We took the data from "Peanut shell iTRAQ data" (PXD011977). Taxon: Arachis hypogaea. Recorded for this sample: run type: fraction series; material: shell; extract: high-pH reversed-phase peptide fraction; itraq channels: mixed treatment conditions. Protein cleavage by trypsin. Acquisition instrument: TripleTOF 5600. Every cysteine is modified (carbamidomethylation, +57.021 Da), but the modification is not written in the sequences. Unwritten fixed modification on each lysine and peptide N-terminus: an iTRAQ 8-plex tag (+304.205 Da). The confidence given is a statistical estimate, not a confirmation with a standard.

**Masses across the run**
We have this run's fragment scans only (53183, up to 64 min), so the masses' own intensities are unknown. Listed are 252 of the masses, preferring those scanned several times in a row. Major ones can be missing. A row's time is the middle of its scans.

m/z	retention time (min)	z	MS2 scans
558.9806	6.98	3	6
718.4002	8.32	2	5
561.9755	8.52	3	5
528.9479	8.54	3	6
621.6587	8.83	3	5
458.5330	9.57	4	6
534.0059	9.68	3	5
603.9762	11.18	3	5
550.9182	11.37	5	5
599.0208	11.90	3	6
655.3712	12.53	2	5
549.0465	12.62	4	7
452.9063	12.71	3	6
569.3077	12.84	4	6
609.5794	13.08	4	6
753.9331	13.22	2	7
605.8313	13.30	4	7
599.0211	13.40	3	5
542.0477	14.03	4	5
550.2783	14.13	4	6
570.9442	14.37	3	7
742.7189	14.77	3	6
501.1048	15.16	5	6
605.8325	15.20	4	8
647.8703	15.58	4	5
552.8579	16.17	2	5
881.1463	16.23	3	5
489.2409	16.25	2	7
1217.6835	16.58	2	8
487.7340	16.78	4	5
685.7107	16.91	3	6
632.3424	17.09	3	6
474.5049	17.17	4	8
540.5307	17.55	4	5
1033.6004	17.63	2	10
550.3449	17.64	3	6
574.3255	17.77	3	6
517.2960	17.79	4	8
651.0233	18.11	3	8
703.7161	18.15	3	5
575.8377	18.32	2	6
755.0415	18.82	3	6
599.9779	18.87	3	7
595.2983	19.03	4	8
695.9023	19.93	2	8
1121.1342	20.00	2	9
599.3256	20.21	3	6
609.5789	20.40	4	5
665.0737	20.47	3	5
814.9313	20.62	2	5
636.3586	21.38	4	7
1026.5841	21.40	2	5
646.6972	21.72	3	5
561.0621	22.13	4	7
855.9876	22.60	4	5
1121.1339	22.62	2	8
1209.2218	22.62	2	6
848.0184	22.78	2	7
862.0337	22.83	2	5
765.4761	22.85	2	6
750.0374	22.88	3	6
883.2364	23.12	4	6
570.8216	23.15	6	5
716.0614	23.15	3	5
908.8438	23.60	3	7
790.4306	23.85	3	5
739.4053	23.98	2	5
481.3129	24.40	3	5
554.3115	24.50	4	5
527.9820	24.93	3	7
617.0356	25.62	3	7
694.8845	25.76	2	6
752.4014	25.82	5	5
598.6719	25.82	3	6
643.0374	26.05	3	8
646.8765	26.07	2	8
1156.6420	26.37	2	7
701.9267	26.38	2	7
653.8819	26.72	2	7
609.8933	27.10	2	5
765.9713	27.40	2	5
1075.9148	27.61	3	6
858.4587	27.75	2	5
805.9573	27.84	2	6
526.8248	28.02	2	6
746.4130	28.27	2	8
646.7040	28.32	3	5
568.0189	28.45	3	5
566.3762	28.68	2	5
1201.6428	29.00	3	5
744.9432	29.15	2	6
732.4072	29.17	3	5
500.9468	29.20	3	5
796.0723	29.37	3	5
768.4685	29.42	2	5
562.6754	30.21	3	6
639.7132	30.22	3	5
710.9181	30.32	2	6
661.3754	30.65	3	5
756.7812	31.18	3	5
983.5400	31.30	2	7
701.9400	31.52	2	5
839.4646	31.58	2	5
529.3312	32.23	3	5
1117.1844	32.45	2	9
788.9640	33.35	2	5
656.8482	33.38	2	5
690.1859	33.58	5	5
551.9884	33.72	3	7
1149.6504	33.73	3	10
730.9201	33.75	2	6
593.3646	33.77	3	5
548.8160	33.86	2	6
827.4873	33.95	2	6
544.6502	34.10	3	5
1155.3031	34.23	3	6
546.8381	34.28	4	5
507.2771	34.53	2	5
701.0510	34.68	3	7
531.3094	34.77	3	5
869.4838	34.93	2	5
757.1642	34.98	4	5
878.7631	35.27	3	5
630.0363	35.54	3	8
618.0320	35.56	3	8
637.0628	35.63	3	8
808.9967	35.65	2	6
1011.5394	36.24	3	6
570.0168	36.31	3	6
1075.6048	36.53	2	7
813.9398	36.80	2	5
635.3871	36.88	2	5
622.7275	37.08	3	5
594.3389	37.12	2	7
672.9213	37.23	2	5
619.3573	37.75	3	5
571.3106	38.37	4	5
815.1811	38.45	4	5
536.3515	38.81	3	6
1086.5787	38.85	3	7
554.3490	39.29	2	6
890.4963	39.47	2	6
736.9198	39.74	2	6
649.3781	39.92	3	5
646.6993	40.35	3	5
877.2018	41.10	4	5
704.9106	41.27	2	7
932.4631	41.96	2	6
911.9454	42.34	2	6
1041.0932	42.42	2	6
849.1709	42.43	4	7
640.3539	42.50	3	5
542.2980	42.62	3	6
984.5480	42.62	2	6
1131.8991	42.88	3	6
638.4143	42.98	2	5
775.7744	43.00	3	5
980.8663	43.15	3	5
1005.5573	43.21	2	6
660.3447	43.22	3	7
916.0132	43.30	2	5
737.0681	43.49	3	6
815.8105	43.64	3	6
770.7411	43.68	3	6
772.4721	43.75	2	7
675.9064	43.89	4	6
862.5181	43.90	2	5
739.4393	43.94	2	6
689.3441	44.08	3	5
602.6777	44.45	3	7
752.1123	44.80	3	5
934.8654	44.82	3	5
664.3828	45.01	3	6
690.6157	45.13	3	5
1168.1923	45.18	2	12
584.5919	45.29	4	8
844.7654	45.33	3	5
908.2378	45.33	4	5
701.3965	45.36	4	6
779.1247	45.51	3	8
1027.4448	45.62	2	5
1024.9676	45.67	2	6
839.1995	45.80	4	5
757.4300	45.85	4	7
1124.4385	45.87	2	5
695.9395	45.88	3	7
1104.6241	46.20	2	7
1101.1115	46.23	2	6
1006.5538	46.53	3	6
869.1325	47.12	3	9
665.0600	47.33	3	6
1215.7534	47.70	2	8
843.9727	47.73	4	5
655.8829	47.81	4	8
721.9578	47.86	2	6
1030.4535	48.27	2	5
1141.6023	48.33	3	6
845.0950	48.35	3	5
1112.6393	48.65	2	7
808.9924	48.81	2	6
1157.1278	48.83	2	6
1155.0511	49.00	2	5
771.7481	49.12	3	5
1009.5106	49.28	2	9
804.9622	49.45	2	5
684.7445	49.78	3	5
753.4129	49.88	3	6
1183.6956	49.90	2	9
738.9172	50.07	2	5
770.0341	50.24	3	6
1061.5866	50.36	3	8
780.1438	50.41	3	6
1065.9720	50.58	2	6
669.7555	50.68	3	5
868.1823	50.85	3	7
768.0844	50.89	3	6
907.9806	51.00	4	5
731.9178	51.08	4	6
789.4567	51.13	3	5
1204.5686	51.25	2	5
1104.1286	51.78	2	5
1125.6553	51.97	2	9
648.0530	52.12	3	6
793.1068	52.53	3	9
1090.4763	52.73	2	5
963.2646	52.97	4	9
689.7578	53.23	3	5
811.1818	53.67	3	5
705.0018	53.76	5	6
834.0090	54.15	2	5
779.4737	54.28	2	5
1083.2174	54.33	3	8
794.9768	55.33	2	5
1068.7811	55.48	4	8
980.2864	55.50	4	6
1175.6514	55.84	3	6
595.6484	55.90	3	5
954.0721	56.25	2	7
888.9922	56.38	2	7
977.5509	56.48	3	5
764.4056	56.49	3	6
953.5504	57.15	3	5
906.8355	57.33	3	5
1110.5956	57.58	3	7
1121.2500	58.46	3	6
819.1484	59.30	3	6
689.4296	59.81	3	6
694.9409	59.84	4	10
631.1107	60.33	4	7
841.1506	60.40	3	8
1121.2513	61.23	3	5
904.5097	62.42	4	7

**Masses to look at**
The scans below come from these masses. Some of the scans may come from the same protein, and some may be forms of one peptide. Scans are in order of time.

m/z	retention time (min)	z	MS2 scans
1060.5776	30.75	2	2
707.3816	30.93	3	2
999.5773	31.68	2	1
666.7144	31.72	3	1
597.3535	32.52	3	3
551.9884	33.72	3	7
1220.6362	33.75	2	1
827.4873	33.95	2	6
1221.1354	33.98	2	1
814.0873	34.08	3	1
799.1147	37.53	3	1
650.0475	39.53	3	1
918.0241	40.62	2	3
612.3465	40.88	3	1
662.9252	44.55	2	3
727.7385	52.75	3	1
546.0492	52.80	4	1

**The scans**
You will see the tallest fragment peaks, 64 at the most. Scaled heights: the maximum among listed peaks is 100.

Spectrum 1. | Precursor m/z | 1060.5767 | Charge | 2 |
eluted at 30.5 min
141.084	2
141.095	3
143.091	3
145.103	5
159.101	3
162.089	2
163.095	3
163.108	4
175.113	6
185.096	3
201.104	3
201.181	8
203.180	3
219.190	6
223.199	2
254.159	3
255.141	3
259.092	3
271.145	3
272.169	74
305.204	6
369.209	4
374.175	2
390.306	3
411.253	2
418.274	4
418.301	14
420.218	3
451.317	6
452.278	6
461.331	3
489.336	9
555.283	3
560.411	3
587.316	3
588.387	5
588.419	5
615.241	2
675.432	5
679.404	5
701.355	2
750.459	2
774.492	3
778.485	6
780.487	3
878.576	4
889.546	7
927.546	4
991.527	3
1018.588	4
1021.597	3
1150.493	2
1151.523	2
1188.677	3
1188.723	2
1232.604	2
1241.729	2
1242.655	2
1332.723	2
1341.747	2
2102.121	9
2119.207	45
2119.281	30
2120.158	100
Putative peptide: LAVSVDEGISEESIDPR
Assignment confidence: secure
Protein: Calcium-transporting ATPase (Ahy_B06g080286, A0A444YHK9)
Interpreted peaks:
- y2-NH3, 255.141
- y2, 272.169
- a1, 390.306
- b1, 418.301
- a2, 461.331
- b2, 489.336
- a3, 560.411
- y5, 587.316
- b4, 675.432
- b5, 774.492
- b6, 889.546
- b7, 1018.588
- b9, 1188.677

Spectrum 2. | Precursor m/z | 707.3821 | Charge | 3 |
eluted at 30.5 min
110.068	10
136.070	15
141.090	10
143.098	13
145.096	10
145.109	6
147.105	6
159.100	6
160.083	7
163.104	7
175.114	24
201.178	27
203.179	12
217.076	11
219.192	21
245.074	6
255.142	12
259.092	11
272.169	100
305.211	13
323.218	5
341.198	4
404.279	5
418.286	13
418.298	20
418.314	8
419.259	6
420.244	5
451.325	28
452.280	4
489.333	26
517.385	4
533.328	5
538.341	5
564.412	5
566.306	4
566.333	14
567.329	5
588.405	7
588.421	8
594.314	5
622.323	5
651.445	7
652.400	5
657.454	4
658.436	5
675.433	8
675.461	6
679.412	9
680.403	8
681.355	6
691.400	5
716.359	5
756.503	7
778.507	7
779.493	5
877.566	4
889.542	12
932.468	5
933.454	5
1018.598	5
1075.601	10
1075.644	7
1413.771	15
The same neutral mass as scan 1, in a different charge state and at about the same time. The peaks in common include that scan's b1, b2, b4, b6 and y2.
Putative peptide: LAVSVDEGISEESIDPR
Assignment confidence: secure
Protein: Calcium-transporting ATPase (Ahy_B06g080286, A0A444YHK9)
Interpreted peaks:
- y2-NH3, 255.142
- y2, 272.169
- b1, 418.298
- b2, 489.333
- b3, 588.405
- b4, 675.433
- y6, 716.359
- b5-H2O, 756.503
- b6, 889.542
- b8, 1075.601

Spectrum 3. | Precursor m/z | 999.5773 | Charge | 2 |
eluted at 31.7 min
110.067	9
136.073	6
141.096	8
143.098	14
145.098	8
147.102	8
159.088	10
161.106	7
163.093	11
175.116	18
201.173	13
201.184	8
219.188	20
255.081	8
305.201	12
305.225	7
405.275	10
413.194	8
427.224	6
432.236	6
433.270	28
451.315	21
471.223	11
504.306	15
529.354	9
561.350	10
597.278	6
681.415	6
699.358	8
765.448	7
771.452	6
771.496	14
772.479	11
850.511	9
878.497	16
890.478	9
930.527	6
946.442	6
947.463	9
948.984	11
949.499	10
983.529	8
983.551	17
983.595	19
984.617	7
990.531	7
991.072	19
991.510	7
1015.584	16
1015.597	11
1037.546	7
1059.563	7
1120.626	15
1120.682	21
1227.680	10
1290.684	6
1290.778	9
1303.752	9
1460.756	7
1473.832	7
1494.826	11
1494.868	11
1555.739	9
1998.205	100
Putative peptide: QAGFGIHPDEIAAIVR
Assignment confidence: probable
Protein: Calcium-transporting ATPase (Ahy_B06g080286, A0A444YHK9)
Interpreted peaks:
- y1, 175.116
- a1, 405.275
- b1, 433.270
- b2, 504.306
- y5, 529.354
- a6, 850.511
- b6, 878.497
- y9, 983.551
- y10, 1120.626
- y14, 1494.826

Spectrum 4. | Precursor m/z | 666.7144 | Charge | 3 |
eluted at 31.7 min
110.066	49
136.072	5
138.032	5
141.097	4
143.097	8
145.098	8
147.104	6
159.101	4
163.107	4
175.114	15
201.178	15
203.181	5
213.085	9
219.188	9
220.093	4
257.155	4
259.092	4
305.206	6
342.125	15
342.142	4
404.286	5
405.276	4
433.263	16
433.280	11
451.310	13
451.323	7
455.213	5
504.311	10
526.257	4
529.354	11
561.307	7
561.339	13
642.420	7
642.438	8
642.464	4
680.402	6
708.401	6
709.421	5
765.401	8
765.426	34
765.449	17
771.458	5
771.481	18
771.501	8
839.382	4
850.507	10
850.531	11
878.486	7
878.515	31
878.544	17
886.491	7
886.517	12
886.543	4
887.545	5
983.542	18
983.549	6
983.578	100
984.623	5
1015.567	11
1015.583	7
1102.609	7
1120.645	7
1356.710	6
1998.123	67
Same neutral mass as scan 3, in a different charge state and at about the same time. Shared peaks include that scan's b1, b2, b6, y5 and y9.
Putative peptide: QAGFGIHPDEIAAIVR
Assignment confidence: secure
Protein: Calcium-transporting ATPase (Ahy_B06g080286, A0A444YHK9)
Interpreted peaks:
- a1, 405.276
- b1, 433.263
- b2, 504.311
- int. PDEIA, 526.257
- y5, 529.354
- b3, 561.339
- y6, 642.438
- b4, 708.401
- b5, 765.426
- y7, 771.481
- b6, 878.515
- y8, 886.491
- y9, 983.549
- b7, 1015.567
- y10-H2O, 1102.609
- b10, 1356.710
- precursor, 1998.123

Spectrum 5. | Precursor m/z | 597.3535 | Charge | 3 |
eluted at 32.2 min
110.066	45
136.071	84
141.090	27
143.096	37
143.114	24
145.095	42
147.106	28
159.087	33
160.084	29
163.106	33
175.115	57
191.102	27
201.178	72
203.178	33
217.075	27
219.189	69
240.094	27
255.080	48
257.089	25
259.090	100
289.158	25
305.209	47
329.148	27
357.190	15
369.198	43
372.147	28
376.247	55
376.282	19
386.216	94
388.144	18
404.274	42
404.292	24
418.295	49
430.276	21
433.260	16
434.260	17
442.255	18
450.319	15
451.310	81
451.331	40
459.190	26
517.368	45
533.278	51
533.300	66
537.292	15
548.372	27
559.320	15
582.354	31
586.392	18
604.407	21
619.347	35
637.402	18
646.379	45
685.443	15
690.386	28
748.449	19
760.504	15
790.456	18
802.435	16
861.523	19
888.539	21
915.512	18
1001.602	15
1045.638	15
Putative peptide: VLSVGLDGYMK
Assignment confidence: probable
Protein: U3 small nucleolar RNA-associated protein 15 C-terminal domain-containing protein (Ahy_A02g005123, A0A445E629)
Interpreted peaks:
- intact tag, 305.209
- a1, 376.282
- b1, 404.274
- y1, 451.310
- b2, 517.368
- y2, 582.354
- b3-H2O, 586.392
- b3, 604.407
- b4-H2O, 685.443
- y4, 802.435
- b8, 1045.638

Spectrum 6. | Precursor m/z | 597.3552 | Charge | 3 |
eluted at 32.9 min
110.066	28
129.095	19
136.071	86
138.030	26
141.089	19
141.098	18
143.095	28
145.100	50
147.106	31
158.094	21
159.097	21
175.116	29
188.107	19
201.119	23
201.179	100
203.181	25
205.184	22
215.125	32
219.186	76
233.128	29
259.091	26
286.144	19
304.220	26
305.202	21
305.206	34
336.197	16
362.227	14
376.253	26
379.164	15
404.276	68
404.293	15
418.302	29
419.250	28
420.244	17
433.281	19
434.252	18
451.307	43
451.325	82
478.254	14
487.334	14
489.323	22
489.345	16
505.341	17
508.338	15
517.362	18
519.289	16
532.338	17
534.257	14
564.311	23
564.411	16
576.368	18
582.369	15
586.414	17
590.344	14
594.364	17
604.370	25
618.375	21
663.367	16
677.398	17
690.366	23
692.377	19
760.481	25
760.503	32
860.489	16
Putative peptide: VLSVGLDGYMK
Assignment confidence: probable
Protein: U3 small nucleolar RNA-associated protein 15 C-terminal domain-containing protein (Ahy_A02g005123, A0A445E629)
Interpreted peaks:
- b1, 404.276
- y1, 451.325
- b2, 517.362
- y2, 582.369
- b5, 760.481

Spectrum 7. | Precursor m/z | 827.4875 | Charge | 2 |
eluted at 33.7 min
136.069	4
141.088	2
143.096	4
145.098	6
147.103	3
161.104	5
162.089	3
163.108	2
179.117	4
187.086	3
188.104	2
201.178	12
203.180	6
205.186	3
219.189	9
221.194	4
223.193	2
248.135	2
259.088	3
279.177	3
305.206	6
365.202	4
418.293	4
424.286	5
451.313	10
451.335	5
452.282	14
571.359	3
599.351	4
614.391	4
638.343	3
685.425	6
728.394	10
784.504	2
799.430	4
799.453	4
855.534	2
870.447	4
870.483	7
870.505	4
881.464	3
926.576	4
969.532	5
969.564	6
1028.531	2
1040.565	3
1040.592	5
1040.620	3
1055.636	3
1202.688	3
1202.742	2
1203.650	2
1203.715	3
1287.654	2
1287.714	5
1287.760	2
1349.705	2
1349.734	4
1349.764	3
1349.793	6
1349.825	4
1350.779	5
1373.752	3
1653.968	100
Putative peptide: FFEAAVAYK
Assignment confidence: secure
Protein: Xylose isomerase (Ahy_B03g064806, A0A445A0D9)
Interpreted peaks:
- a1, 424.286
- y1, 451.313
- b1, 452.282
- a2, 571.359
- b2, 599.351
- y2, 614.391
- y3, 685.425
- b3, 728.394
- y4, 784.504
- b4, 799.430
- y5, 855.534
- b5, 870.483
- y6, 926.576
- b6, 969.532
- b7, 1040.565
- y8, 1202.688
- b8, 1203.650

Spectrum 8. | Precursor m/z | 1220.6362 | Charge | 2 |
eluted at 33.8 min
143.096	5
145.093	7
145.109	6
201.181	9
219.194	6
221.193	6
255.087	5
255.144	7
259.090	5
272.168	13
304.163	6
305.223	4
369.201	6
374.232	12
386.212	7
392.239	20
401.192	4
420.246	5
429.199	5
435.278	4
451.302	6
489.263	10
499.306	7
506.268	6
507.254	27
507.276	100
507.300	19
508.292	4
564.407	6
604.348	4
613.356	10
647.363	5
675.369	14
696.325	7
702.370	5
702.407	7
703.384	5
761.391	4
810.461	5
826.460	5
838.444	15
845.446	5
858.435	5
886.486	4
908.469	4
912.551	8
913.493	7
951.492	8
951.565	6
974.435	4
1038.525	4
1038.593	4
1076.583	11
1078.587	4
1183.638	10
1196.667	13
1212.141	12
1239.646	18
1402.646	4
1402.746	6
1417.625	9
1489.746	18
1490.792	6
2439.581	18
Putative peptide: SDPAYLSYYYSNVNLNPR
Assignment confidence: secure
Protein: PUM-HD domain-containing protein (Ahy_A08g039146, A0A445BVE3)
Interpreted peaks:
- y2-NH3, 255.144
- y2, 272.168
- y3, 386.212
- b1, 392.239
- b2-H2O, 489.263
- y4, 499.306
- b2, 507.276
- a4, 647.363
- b4, 675.369
- y7, 826.460
- y8, 913.493
- b6, 951.492
- b7, 1038.525

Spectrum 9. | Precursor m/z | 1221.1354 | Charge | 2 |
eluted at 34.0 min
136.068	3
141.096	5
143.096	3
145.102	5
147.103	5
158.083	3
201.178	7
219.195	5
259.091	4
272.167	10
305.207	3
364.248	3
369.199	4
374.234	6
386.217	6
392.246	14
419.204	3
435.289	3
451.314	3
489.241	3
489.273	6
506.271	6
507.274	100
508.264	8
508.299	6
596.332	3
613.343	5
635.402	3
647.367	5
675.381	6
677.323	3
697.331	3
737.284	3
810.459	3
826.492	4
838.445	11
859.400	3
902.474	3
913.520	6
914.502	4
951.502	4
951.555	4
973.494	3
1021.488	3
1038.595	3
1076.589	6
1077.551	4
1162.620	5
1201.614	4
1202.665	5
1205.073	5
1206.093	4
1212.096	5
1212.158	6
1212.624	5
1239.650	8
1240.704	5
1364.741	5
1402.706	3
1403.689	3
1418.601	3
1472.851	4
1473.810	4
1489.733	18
Putative peptide: SDPAYLSYYYSNVNLNPR selected as M+1
Assignment confidence: favoured
Protein: PUM-HD domain-containing protein (Ahy_A08g039146, A0A445BVE3), if the peptide is right
Interpreted peaks:
- y2, 272.167
- a1, 364.248
- y3, 386.217
- b1, 392.246
- b2, 507.274
- y5, 613.343
- b6, 951.502
- b8, 1201.614
- precursor-NH3^2, 1212.096
- y12, 1489.733

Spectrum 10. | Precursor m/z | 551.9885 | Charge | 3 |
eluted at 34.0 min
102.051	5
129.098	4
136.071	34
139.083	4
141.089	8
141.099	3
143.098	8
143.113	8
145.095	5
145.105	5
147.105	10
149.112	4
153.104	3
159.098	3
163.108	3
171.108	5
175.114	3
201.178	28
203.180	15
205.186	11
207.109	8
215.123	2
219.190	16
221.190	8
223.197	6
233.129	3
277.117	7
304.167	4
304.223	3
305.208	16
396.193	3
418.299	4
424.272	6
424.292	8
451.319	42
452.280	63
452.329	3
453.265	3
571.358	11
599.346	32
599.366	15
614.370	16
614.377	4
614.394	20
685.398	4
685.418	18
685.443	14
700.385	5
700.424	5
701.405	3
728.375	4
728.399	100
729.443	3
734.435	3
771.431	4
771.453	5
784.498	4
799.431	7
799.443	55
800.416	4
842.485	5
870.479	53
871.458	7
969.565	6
Same neutral mass as scan 7, at another charge and at about the same time. Recurring here: that scan's b2, b3, b4, b5, y1, y2, y3 and y4.
Putative peptide: FFEAAVAYK
Assignment confidence: secure
Protein: Xylose isomerase (Ahy_B03g064806, A0A445A0D9)
Interpreted peaks:
- int. FE, 277.117
- a1, 424.292
- y1, 451.319
- b1, 452.280
- a2, 571.358
- b2, 599.346
- y2, 614.377
- y3, 685.418
- a3, 700.385
- b3, 728.399
- a4, 771.431
- y4, 784.498
- b4, 799.431
- b5, 870.479

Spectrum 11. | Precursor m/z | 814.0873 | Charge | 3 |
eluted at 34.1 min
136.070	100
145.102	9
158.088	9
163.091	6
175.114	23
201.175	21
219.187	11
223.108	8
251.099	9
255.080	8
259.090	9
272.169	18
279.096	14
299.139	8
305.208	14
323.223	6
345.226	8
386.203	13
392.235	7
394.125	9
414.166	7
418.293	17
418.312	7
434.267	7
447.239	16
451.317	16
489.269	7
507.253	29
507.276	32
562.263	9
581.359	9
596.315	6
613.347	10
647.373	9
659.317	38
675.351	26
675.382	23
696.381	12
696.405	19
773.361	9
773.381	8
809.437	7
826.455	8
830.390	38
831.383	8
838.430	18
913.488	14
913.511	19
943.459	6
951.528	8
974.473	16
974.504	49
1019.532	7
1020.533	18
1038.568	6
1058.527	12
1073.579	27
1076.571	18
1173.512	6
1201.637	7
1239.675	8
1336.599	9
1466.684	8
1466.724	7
The same neutral mass as scan 8, at another charge and at about the same time. The peaks in common include that scan's b2, y2, y7 and y8.
Putative peptide: SDPAYLSYYYSNVNLNPR
Assignment confidence: probable
Protein: PUM-HD domain-containing protein (Ahy_A08g039146, A0A445BVE3)
Interpreted peaks:
- y2, 272.169
- b2-H2O, 489.269
- b2, 507.276
- y5-NH3, 596.315
- y5, 613.347
- a4, 647.373
- b4, 675.351
- y7-NH3, 809.437
- y7, 826.455
- b5, 838.430
- y8, 913.488
- b7-H2O, 1020.533
- y9-H2O, 1058.527

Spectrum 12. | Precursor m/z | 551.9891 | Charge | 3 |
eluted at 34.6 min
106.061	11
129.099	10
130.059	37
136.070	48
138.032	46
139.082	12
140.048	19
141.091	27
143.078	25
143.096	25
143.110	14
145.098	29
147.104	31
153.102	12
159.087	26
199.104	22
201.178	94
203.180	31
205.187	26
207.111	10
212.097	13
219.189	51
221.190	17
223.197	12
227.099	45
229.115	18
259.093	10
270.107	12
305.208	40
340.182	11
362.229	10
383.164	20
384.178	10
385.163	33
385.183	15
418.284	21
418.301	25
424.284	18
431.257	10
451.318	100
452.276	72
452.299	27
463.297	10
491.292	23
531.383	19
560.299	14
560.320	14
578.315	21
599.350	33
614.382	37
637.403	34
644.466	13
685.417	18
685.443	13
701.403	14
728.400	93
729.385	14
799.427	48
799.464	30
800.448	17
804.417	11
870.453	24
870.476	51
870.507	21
Same precursor as scan 10. The peaks in common include scan 10's b1, b2, b3, b4, b5, y1, y2 and y3.
Putative peptide: FFEAAVAYK
Assignment confidence: secure
Protein: Xylose isomerase (Ahy_B03g064806, A0A445A0D9)
Interpreted peaks:
- a1, 424.284
- y1, 451.318
- b1, 452.276
- b2, 599.350
- y2, 614.382
- y3, 685.417
- b3, 728.400
- b4, 799.427
- b5, 870.476

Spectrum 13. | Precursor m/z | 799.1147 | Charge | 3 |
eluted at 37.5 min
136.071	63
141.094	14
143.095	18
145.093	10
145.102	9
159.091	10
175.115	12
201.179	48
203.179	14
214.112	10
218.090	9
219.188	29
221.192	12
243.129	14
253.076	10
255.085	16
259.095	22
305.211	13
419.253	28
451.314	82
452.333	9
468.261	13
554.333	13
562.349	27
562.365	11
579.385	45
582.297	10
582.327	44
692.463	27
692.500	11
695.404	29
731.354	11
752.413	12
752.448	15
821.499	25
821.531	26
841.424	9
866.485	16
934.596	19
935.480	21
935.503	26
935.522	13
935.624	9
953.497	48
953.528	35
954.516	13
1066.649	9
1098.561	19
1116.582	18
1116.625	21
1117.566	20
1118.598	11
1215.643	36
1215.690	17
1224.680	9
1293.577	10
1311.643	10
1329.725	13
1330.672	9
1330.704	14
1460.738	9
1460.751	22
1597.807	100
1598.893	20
Putative peptide: NYLGNSYVNMLELQK selected as M+1
Assignment confidence: uncertain
Other possibilities: NYLGNSYVN[+0.9840]MLELQK (uncertain)
Deamidation and a 13C precursor both add about 1 Da.
Protein: PUM-HD domain-containing protein (Ahy_A08g039146, A0A445BVE3)
Interpreted peaks for the leading candidate:
- b1, 419.253
- y1, 451.314
- a2, 554.333
- y2-NH3, 562.349
- y2, 579.385
- b2, 582.327
- y3, 692.463
- b3, 695.404
- b4, 752.413
- y4, 821.499
- y5, 934.596
- b6-H2O, 935.480
- b6, 953.497
- b7-H2O, 1098.561
- b7, 1116.582
- b8, 1215.643
- b9-H2O, 1311.643
- b10, 1460.738

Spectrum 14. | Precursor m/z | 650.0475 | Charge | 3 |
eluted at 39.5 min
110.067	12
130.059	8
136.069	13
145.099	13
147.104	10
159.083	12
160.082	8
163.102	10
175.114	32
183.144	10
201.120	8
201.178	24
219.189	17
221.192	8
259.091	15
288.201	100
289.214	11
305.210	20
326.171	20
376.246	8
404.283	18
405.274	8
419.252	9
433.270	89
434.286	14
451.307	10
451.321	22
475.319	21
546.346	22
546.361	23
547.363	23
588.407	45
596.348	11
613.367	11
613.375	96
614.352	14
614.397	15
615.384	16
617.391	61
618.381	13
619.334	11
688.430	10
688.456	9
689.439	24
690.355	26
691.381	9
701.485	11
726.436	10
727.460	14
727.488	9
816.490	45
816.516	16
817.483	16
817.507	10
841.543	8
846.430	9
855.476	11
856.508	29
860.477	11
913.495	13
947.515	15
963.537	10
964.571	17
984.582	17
Putative peptide: VALITGAASGIGEETVR
Assignment confidence: probable
Protein: Short-chain dehydrogenase reductase 3b (Ahy_B06g080764, A0A444YJ39)
Interpreted peaks:
- b1, 404.283
- b2, 475.319
- b3, 588.407
- y6, 690.355
- b4, 701.485
- b6-H2O, 841.543
Likely also present: QIAAQFQEIPLDLR/3 at m/z 649.38, with b2 546.361, y5 613.367, b3 617.391, b4 688.430, b5 816.490

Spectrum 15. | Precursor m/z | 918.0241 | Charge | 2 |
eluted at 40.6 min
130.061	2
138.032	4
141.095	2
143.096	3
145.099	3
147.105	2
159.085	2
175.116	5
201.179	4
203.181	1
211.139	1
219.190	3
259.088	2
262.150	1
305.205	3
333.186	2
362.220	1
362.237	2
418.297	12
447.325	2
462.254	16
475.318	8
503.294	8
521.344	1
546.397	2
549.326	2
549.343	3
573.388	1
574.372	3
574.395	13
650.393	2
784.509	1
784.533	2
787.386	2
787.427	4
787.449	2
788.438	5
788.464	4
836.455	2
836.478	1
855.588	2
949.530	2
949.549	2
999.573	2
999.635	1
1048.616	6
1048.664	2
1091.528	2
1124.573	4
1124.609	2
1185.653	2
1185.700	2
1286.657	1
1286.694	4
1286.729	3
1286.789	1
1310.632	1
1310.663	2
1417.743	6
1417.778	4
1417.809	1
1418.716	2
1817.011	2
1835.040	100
Putative peptide: LMTGELVPIDGMVR
Assignment confidence: secure
Protein: ABC transporter domain-containing protein (Ahy_A08g039361, A0A445BWK1)
Interpreted peaks:
- y1, 175.116
- b1, 418.297
- y4, 462.254
- a2, 521.344
- b2, 549.343
- b3, 650.393
- y7, 787.427
- b5, 836.455
- b6, 949.530
- y9, 999.573
- b7, 1048.616
- y11, 1185.653
- y12, 1286.694
- y13, 1417.743

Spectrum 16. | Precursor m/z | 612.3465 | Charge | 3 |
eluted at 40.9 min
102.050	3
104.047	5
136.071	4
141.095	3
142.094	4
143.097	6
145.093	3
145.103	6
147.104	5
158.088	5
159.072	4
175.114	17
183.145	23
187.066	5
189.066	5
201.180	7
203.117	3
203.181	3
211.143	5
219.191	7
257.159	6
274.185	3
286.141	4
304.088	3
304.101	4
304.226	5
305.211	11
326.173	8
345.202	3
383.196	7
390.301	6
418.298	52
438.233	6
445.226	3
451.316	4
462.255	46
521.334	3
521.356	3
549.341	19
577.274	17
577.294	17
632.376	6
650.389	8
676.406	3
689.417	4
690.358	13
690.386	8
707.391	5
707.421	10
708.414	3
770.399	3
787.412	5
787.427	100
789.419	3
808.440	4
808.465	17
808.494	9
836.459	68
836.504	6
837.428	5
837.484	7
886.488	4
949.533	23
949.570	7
The same neutral mass as scan 15, in a different charge state and at about the same time. Recurring here: that scan's b1, b2, b3, b5, b6, y4 and y7.
Putative peptide: LMTGELVPIDGMVR
Assignment confidence: secure
Protein: ABC transporter domain-containing protein (Ahy_A08g039361, A0A445BWK1)
Interpreted peaks:
- y3^2, 203.117
- int. PI, 211.143
- y2-NH3, 257.159
- y2, 274.185
- int. IDG, 286.141
- intact tag, 305.211
- int. PID, 326.173
- int. PIDG, 383.196
- a1, 390.301
- b1, 418.298
- y4-NH3, 445.226
- y4, 462.255
- a2, 521.334
- b2, 549.341
- y5, 577.274
- b3-H2O, 632.376
- b3, 650.389
- y6, 690.358
- y7-NH3, 770.399
- y7, 787.412
- b5, 836.459
- y8, 886.488
- b6, 949.533

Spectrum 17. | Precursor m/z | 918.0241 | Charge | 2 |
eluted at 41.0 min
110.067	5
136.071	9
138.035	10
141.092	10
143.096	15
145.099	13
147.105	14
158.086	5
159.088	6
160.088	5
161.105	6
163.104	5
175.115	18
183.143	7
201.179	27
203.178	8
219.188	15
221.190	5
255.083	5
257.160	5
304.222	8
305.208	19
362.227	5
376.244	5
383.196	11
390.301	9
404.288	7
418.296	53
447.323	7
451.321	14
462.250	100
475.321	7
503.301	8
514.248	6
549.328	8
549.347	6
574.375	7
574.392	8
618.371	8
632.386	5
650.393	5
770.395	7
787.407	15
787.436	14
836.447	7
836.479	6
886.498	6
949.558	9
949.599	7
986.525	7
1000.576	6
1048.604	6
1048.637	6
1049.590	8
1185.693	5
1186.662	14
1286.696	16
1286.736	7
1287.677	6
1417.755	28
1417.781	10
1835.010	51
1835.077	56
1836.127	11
Same precursor as scan 15 and at about the same time. The peaks in common include that scan's b1, b3, b5, b7, y4 and y12.
Putative peptide: LMTGELVPIDGMVR
Assignment confidence: secure
Protein: ABC transporter domain-containing protein (Ahy_A08g039361, A0A445BWK1)
Interpreted peaks:
- y2-NH3, 257.160
- int. PIDG, 383.196
- a1, 390.301
- b1, 418.296
- y4, 462.250
- b2, 549.328
- b3-H2O, 632.386
- b3, 650.393
- y7-NH3, 770.395
- y7, 787.407
- b5, 836.447
- y8, 886.498
- b7, 1048.604
- y12, 1286.696
- precursor, 1835.010

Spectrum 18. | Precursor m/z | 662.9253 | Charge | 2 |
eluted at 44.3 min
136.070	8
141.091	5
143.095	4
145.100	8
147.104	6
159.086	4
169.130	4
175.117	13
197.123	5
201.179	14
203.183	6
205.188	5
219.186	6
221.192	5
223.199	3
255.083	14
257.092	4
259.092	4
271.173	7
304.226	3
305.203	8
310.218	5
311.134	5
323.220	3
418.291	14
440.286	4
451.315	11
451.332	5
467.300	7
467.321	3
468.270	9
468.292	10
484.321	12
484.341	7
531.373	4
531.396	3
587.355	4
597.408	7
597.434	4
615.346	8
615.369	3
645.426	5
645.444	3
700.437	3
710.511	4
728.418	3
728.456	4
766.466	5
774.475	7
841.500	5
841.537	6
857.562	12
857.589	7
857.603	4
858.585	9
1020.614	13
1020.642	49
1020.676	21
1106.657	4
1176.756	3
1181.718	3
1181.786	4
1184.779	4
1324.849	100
Putative peptide: YFILPVLR
Assignment confidence: secure
Protein: Uncharacterized protein (Ahy_A05g023619, A0A445D4A2)
Interpreted peaks:
- y1, 175.117
- y2-NH3, 271.173
- a1, 440.286
- y4-NH3, 467.300
- b1, 468.270
- y4, 484.321
- a2, 587.355
- y5, 597.408
- b2, 615.346
- a3, 700.437
- b3, 728.418
- b4, 841.500
- y7, 857.562

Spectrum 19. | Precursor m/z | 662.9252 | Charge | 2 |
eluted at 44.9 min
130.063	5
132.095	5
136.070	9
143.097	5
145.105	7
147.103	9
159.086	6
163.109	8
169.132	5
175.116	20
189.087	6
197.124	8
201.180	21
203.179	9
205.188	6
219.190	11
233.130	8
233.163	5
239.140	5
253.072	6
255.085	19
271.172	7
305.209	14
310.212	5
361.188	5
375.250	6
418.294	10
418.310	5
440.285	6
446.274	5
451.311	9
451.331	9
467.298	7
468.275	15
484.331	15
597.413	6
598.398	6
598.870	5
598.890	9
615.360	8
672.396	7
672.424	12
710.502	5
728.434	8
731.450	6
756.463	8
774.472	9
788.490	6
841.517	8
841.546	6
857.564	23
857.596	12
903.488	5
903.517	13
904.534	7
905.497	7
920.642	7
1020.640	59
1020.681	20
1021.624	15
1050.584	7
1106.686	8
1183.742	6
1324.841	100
Same precursor as scan 18. Recurring here: scan 18's b1, b2, b3, b4, y1, y4, y5 and y7.
Putative peptide: YFILPVLR
Assignment confidence: secure
Protein: Uncharacterized protein (Ahy_A05g023619, A0A445D4A2)
Interpreted peaks:
- y1, 175.116
- y2-NH3, 271.172
- a1, 440.285
- y4-NH3, 467.298
- b1, 468.275
- y4, 484.331
- y5, 597.413
- b2, 615.360
- y6, 710.502
- b3, 728.434
- b4, 841.517
- y7, 857.564
- precursor, 1324.841

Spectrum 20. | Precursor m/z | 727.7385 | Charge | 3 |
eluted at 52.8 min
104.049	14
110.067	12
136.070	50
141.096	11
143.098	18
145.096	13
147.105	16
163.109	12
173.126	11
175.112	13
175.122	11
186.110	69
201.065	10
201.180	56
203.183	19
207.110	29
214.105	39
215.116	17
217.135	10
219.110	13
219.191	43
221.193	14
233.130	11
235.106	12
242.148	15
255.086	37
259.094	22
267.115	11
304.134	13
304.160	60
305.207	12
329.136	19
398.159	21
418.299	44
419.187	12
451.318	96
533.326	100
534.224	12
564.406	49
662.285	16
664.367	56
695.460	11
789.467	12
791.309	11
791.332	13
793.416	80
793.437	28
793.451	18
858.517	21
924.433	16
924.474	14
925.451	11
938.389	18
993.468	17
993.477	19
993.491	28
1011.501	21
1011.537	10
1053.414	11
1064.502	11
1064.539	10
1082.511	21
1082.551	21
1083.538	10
Putative peptide: LDMEMSALQYMIK
Assignment confidence: secure
Protein: ABC transporter domain-containing protein (Ahy_A08g039361, A0A445BWK1)
Interpreted peaks:
- b1, 418.299
- y1, 451.318
- b2, 533.326
- y2, 564.406
- b3, 664.367
- b4, 793.416
- y4, 858.517
- b5, 924.433
- b6-H2O, 993.468
- b7-H2O, 1064.502
- b7, 1082.511

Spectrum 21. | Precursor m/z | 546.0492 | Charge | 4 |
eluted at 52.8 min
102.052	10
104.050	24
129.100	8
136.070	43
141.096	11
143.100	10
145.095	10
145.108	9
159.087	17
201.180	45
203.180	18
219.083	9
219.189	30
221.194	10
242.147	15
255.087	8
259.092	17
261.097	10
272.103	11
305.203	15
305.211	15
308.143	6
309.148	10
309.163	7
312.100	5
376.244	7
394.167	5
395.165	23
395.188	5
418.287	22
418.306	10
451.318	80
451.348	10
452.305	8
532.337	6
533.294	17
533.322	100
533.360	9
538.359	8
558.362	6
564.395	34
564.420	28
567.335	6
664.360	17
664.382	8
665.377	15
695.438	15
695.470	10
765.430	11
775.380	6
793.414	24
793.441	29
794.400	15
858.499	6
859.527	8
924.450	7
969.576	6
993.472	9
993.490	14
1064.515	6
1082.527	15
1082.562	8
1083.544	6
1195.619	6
Same neutral mass as scan 20, at another charge and at about the same time. The peaks in common include that scan's b2, b3, b4, b5, b7, y1, y2 and y4.
Putative peptide: LDMEMSALQYMIK
Assignment confidence: secure
Protein: ABC transporter domain-containing protein (Ahy_A08g039361, A0A445BWK1)
Interpreted peaks:
- Imm-M, 104.050
- intact tag, 305.211
- y1, 451.318
- b2, 533.322
- y2, 564.395
- b3, 664.360
- y3, 695.438
- b4, 793.414
- y4, 858.499
- b5, 924.450
- b6-H2O, 993.472
- b7-H2O, 1064.515
- b7, 1082.527
- b8, 1195.619

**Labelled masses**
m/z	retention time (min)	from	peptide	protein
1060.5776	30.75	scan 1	LAVSVDEGISEESIDPR	Calcium-transporting ATPase (A0A444YHK9)
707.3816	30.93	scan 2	LAVSVDEGISEESIDPR	Calcium-transporting ATPase (A0A444YHK9)
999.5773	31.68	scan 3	QAGFGIHPDEIAAIVR	Calcium-transporting ATPase (A0A444YHK9)
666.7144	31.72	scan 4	QAGFGIHPDEIAAIVR	Calcium-transporting ATPase (A0A444YHK9)
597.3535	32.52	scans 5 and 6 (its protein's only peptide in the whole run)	VLSVGLDGYMK	U3 small nucleolar RNA-associated protein 15 C-terminal domain-containing protein (A0A445E629) (rests on one peptide)
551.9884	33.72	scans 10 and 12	FFEAAVAYK	Xylose isomerase (A0A445A0D9)
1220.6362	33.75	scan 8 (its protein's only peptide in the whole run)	SDPAYLSYYYSNVNLNPR	PUM-HD domain-containing protein (A0A445BVE3) (rests on one peptide)
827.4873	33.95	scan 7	FFEAAVAYK	Xylose isomerase (A0A445A0D9)
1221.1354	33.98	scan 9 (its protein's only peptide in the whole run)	SDPAYLSYYYSNVNLNPR selected as M+1 (uncertain)	PUM-HD domain-containing protein (A0A445BVE3), if the peptide is right (rests on one peptide)
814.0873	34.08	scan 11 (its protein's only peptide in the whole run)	SDPAYLSYYYSNVNLNPR	PUM-HD domain-containing protein (A0A445BVE3) (rests on one peptide)
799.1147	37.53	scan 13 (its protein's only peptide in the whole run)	NYLGNSYVNMLELQK selected as M+1 (uncertain)	PUM-HD domain-containing protein (A0A445BVE3) (rests on one peptide)
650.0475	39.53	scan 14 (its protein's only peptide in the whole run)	VALITGAASGIGEETVR	Short-chain dehydrogenase reductase 3b (A0A444YJ39) (rests on one peptide)
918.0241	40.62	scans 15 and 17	LMTGELVPIDGMVR	ABC transporter domain-containing protein (A0A445BWK1)
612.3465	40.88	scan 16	LMTGELVPIDGMVR	ABC transporter domain-containing protein (A0A445BWK1)
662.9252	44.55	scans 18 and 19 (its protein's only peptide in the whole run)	YFILPVLR	Uncharacterized protein (A0A445D4A2) (rests on one peptide)
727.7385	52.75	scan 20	LDMEMSALQYMIK	ABC transporter domain-containing protein (A0A445BWK1)
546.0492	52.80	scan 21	LDMEMSALQYMIK	ABC transporter domain-containing protein (A0A445BWK1)

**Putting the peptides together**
- Scans 1, 2, 3 and 4: 2 peptides of Calcium-transporting ATPase (Ahy_B06g080286, A0A444YHK9). These scans cover residues 341-356 and 376-392 of its 1285 residues.
- Scans 8, 11 and 13: 2 peptides of PUM-HD domain-containing protein (Ahy_A08g039146, A0A445BVE3). These scans cover residues 105-122 and 593-607 of its 1078 residues. Scan 9 may belong here too.
- Scans 15, 16, 17, 20 and 21: 2 peptides of ABC transporter domain-containing protein (Ahy_A08g039361, A0A445BWK1). These scans cover residues 428-441 and 459-471 of its 598 residues.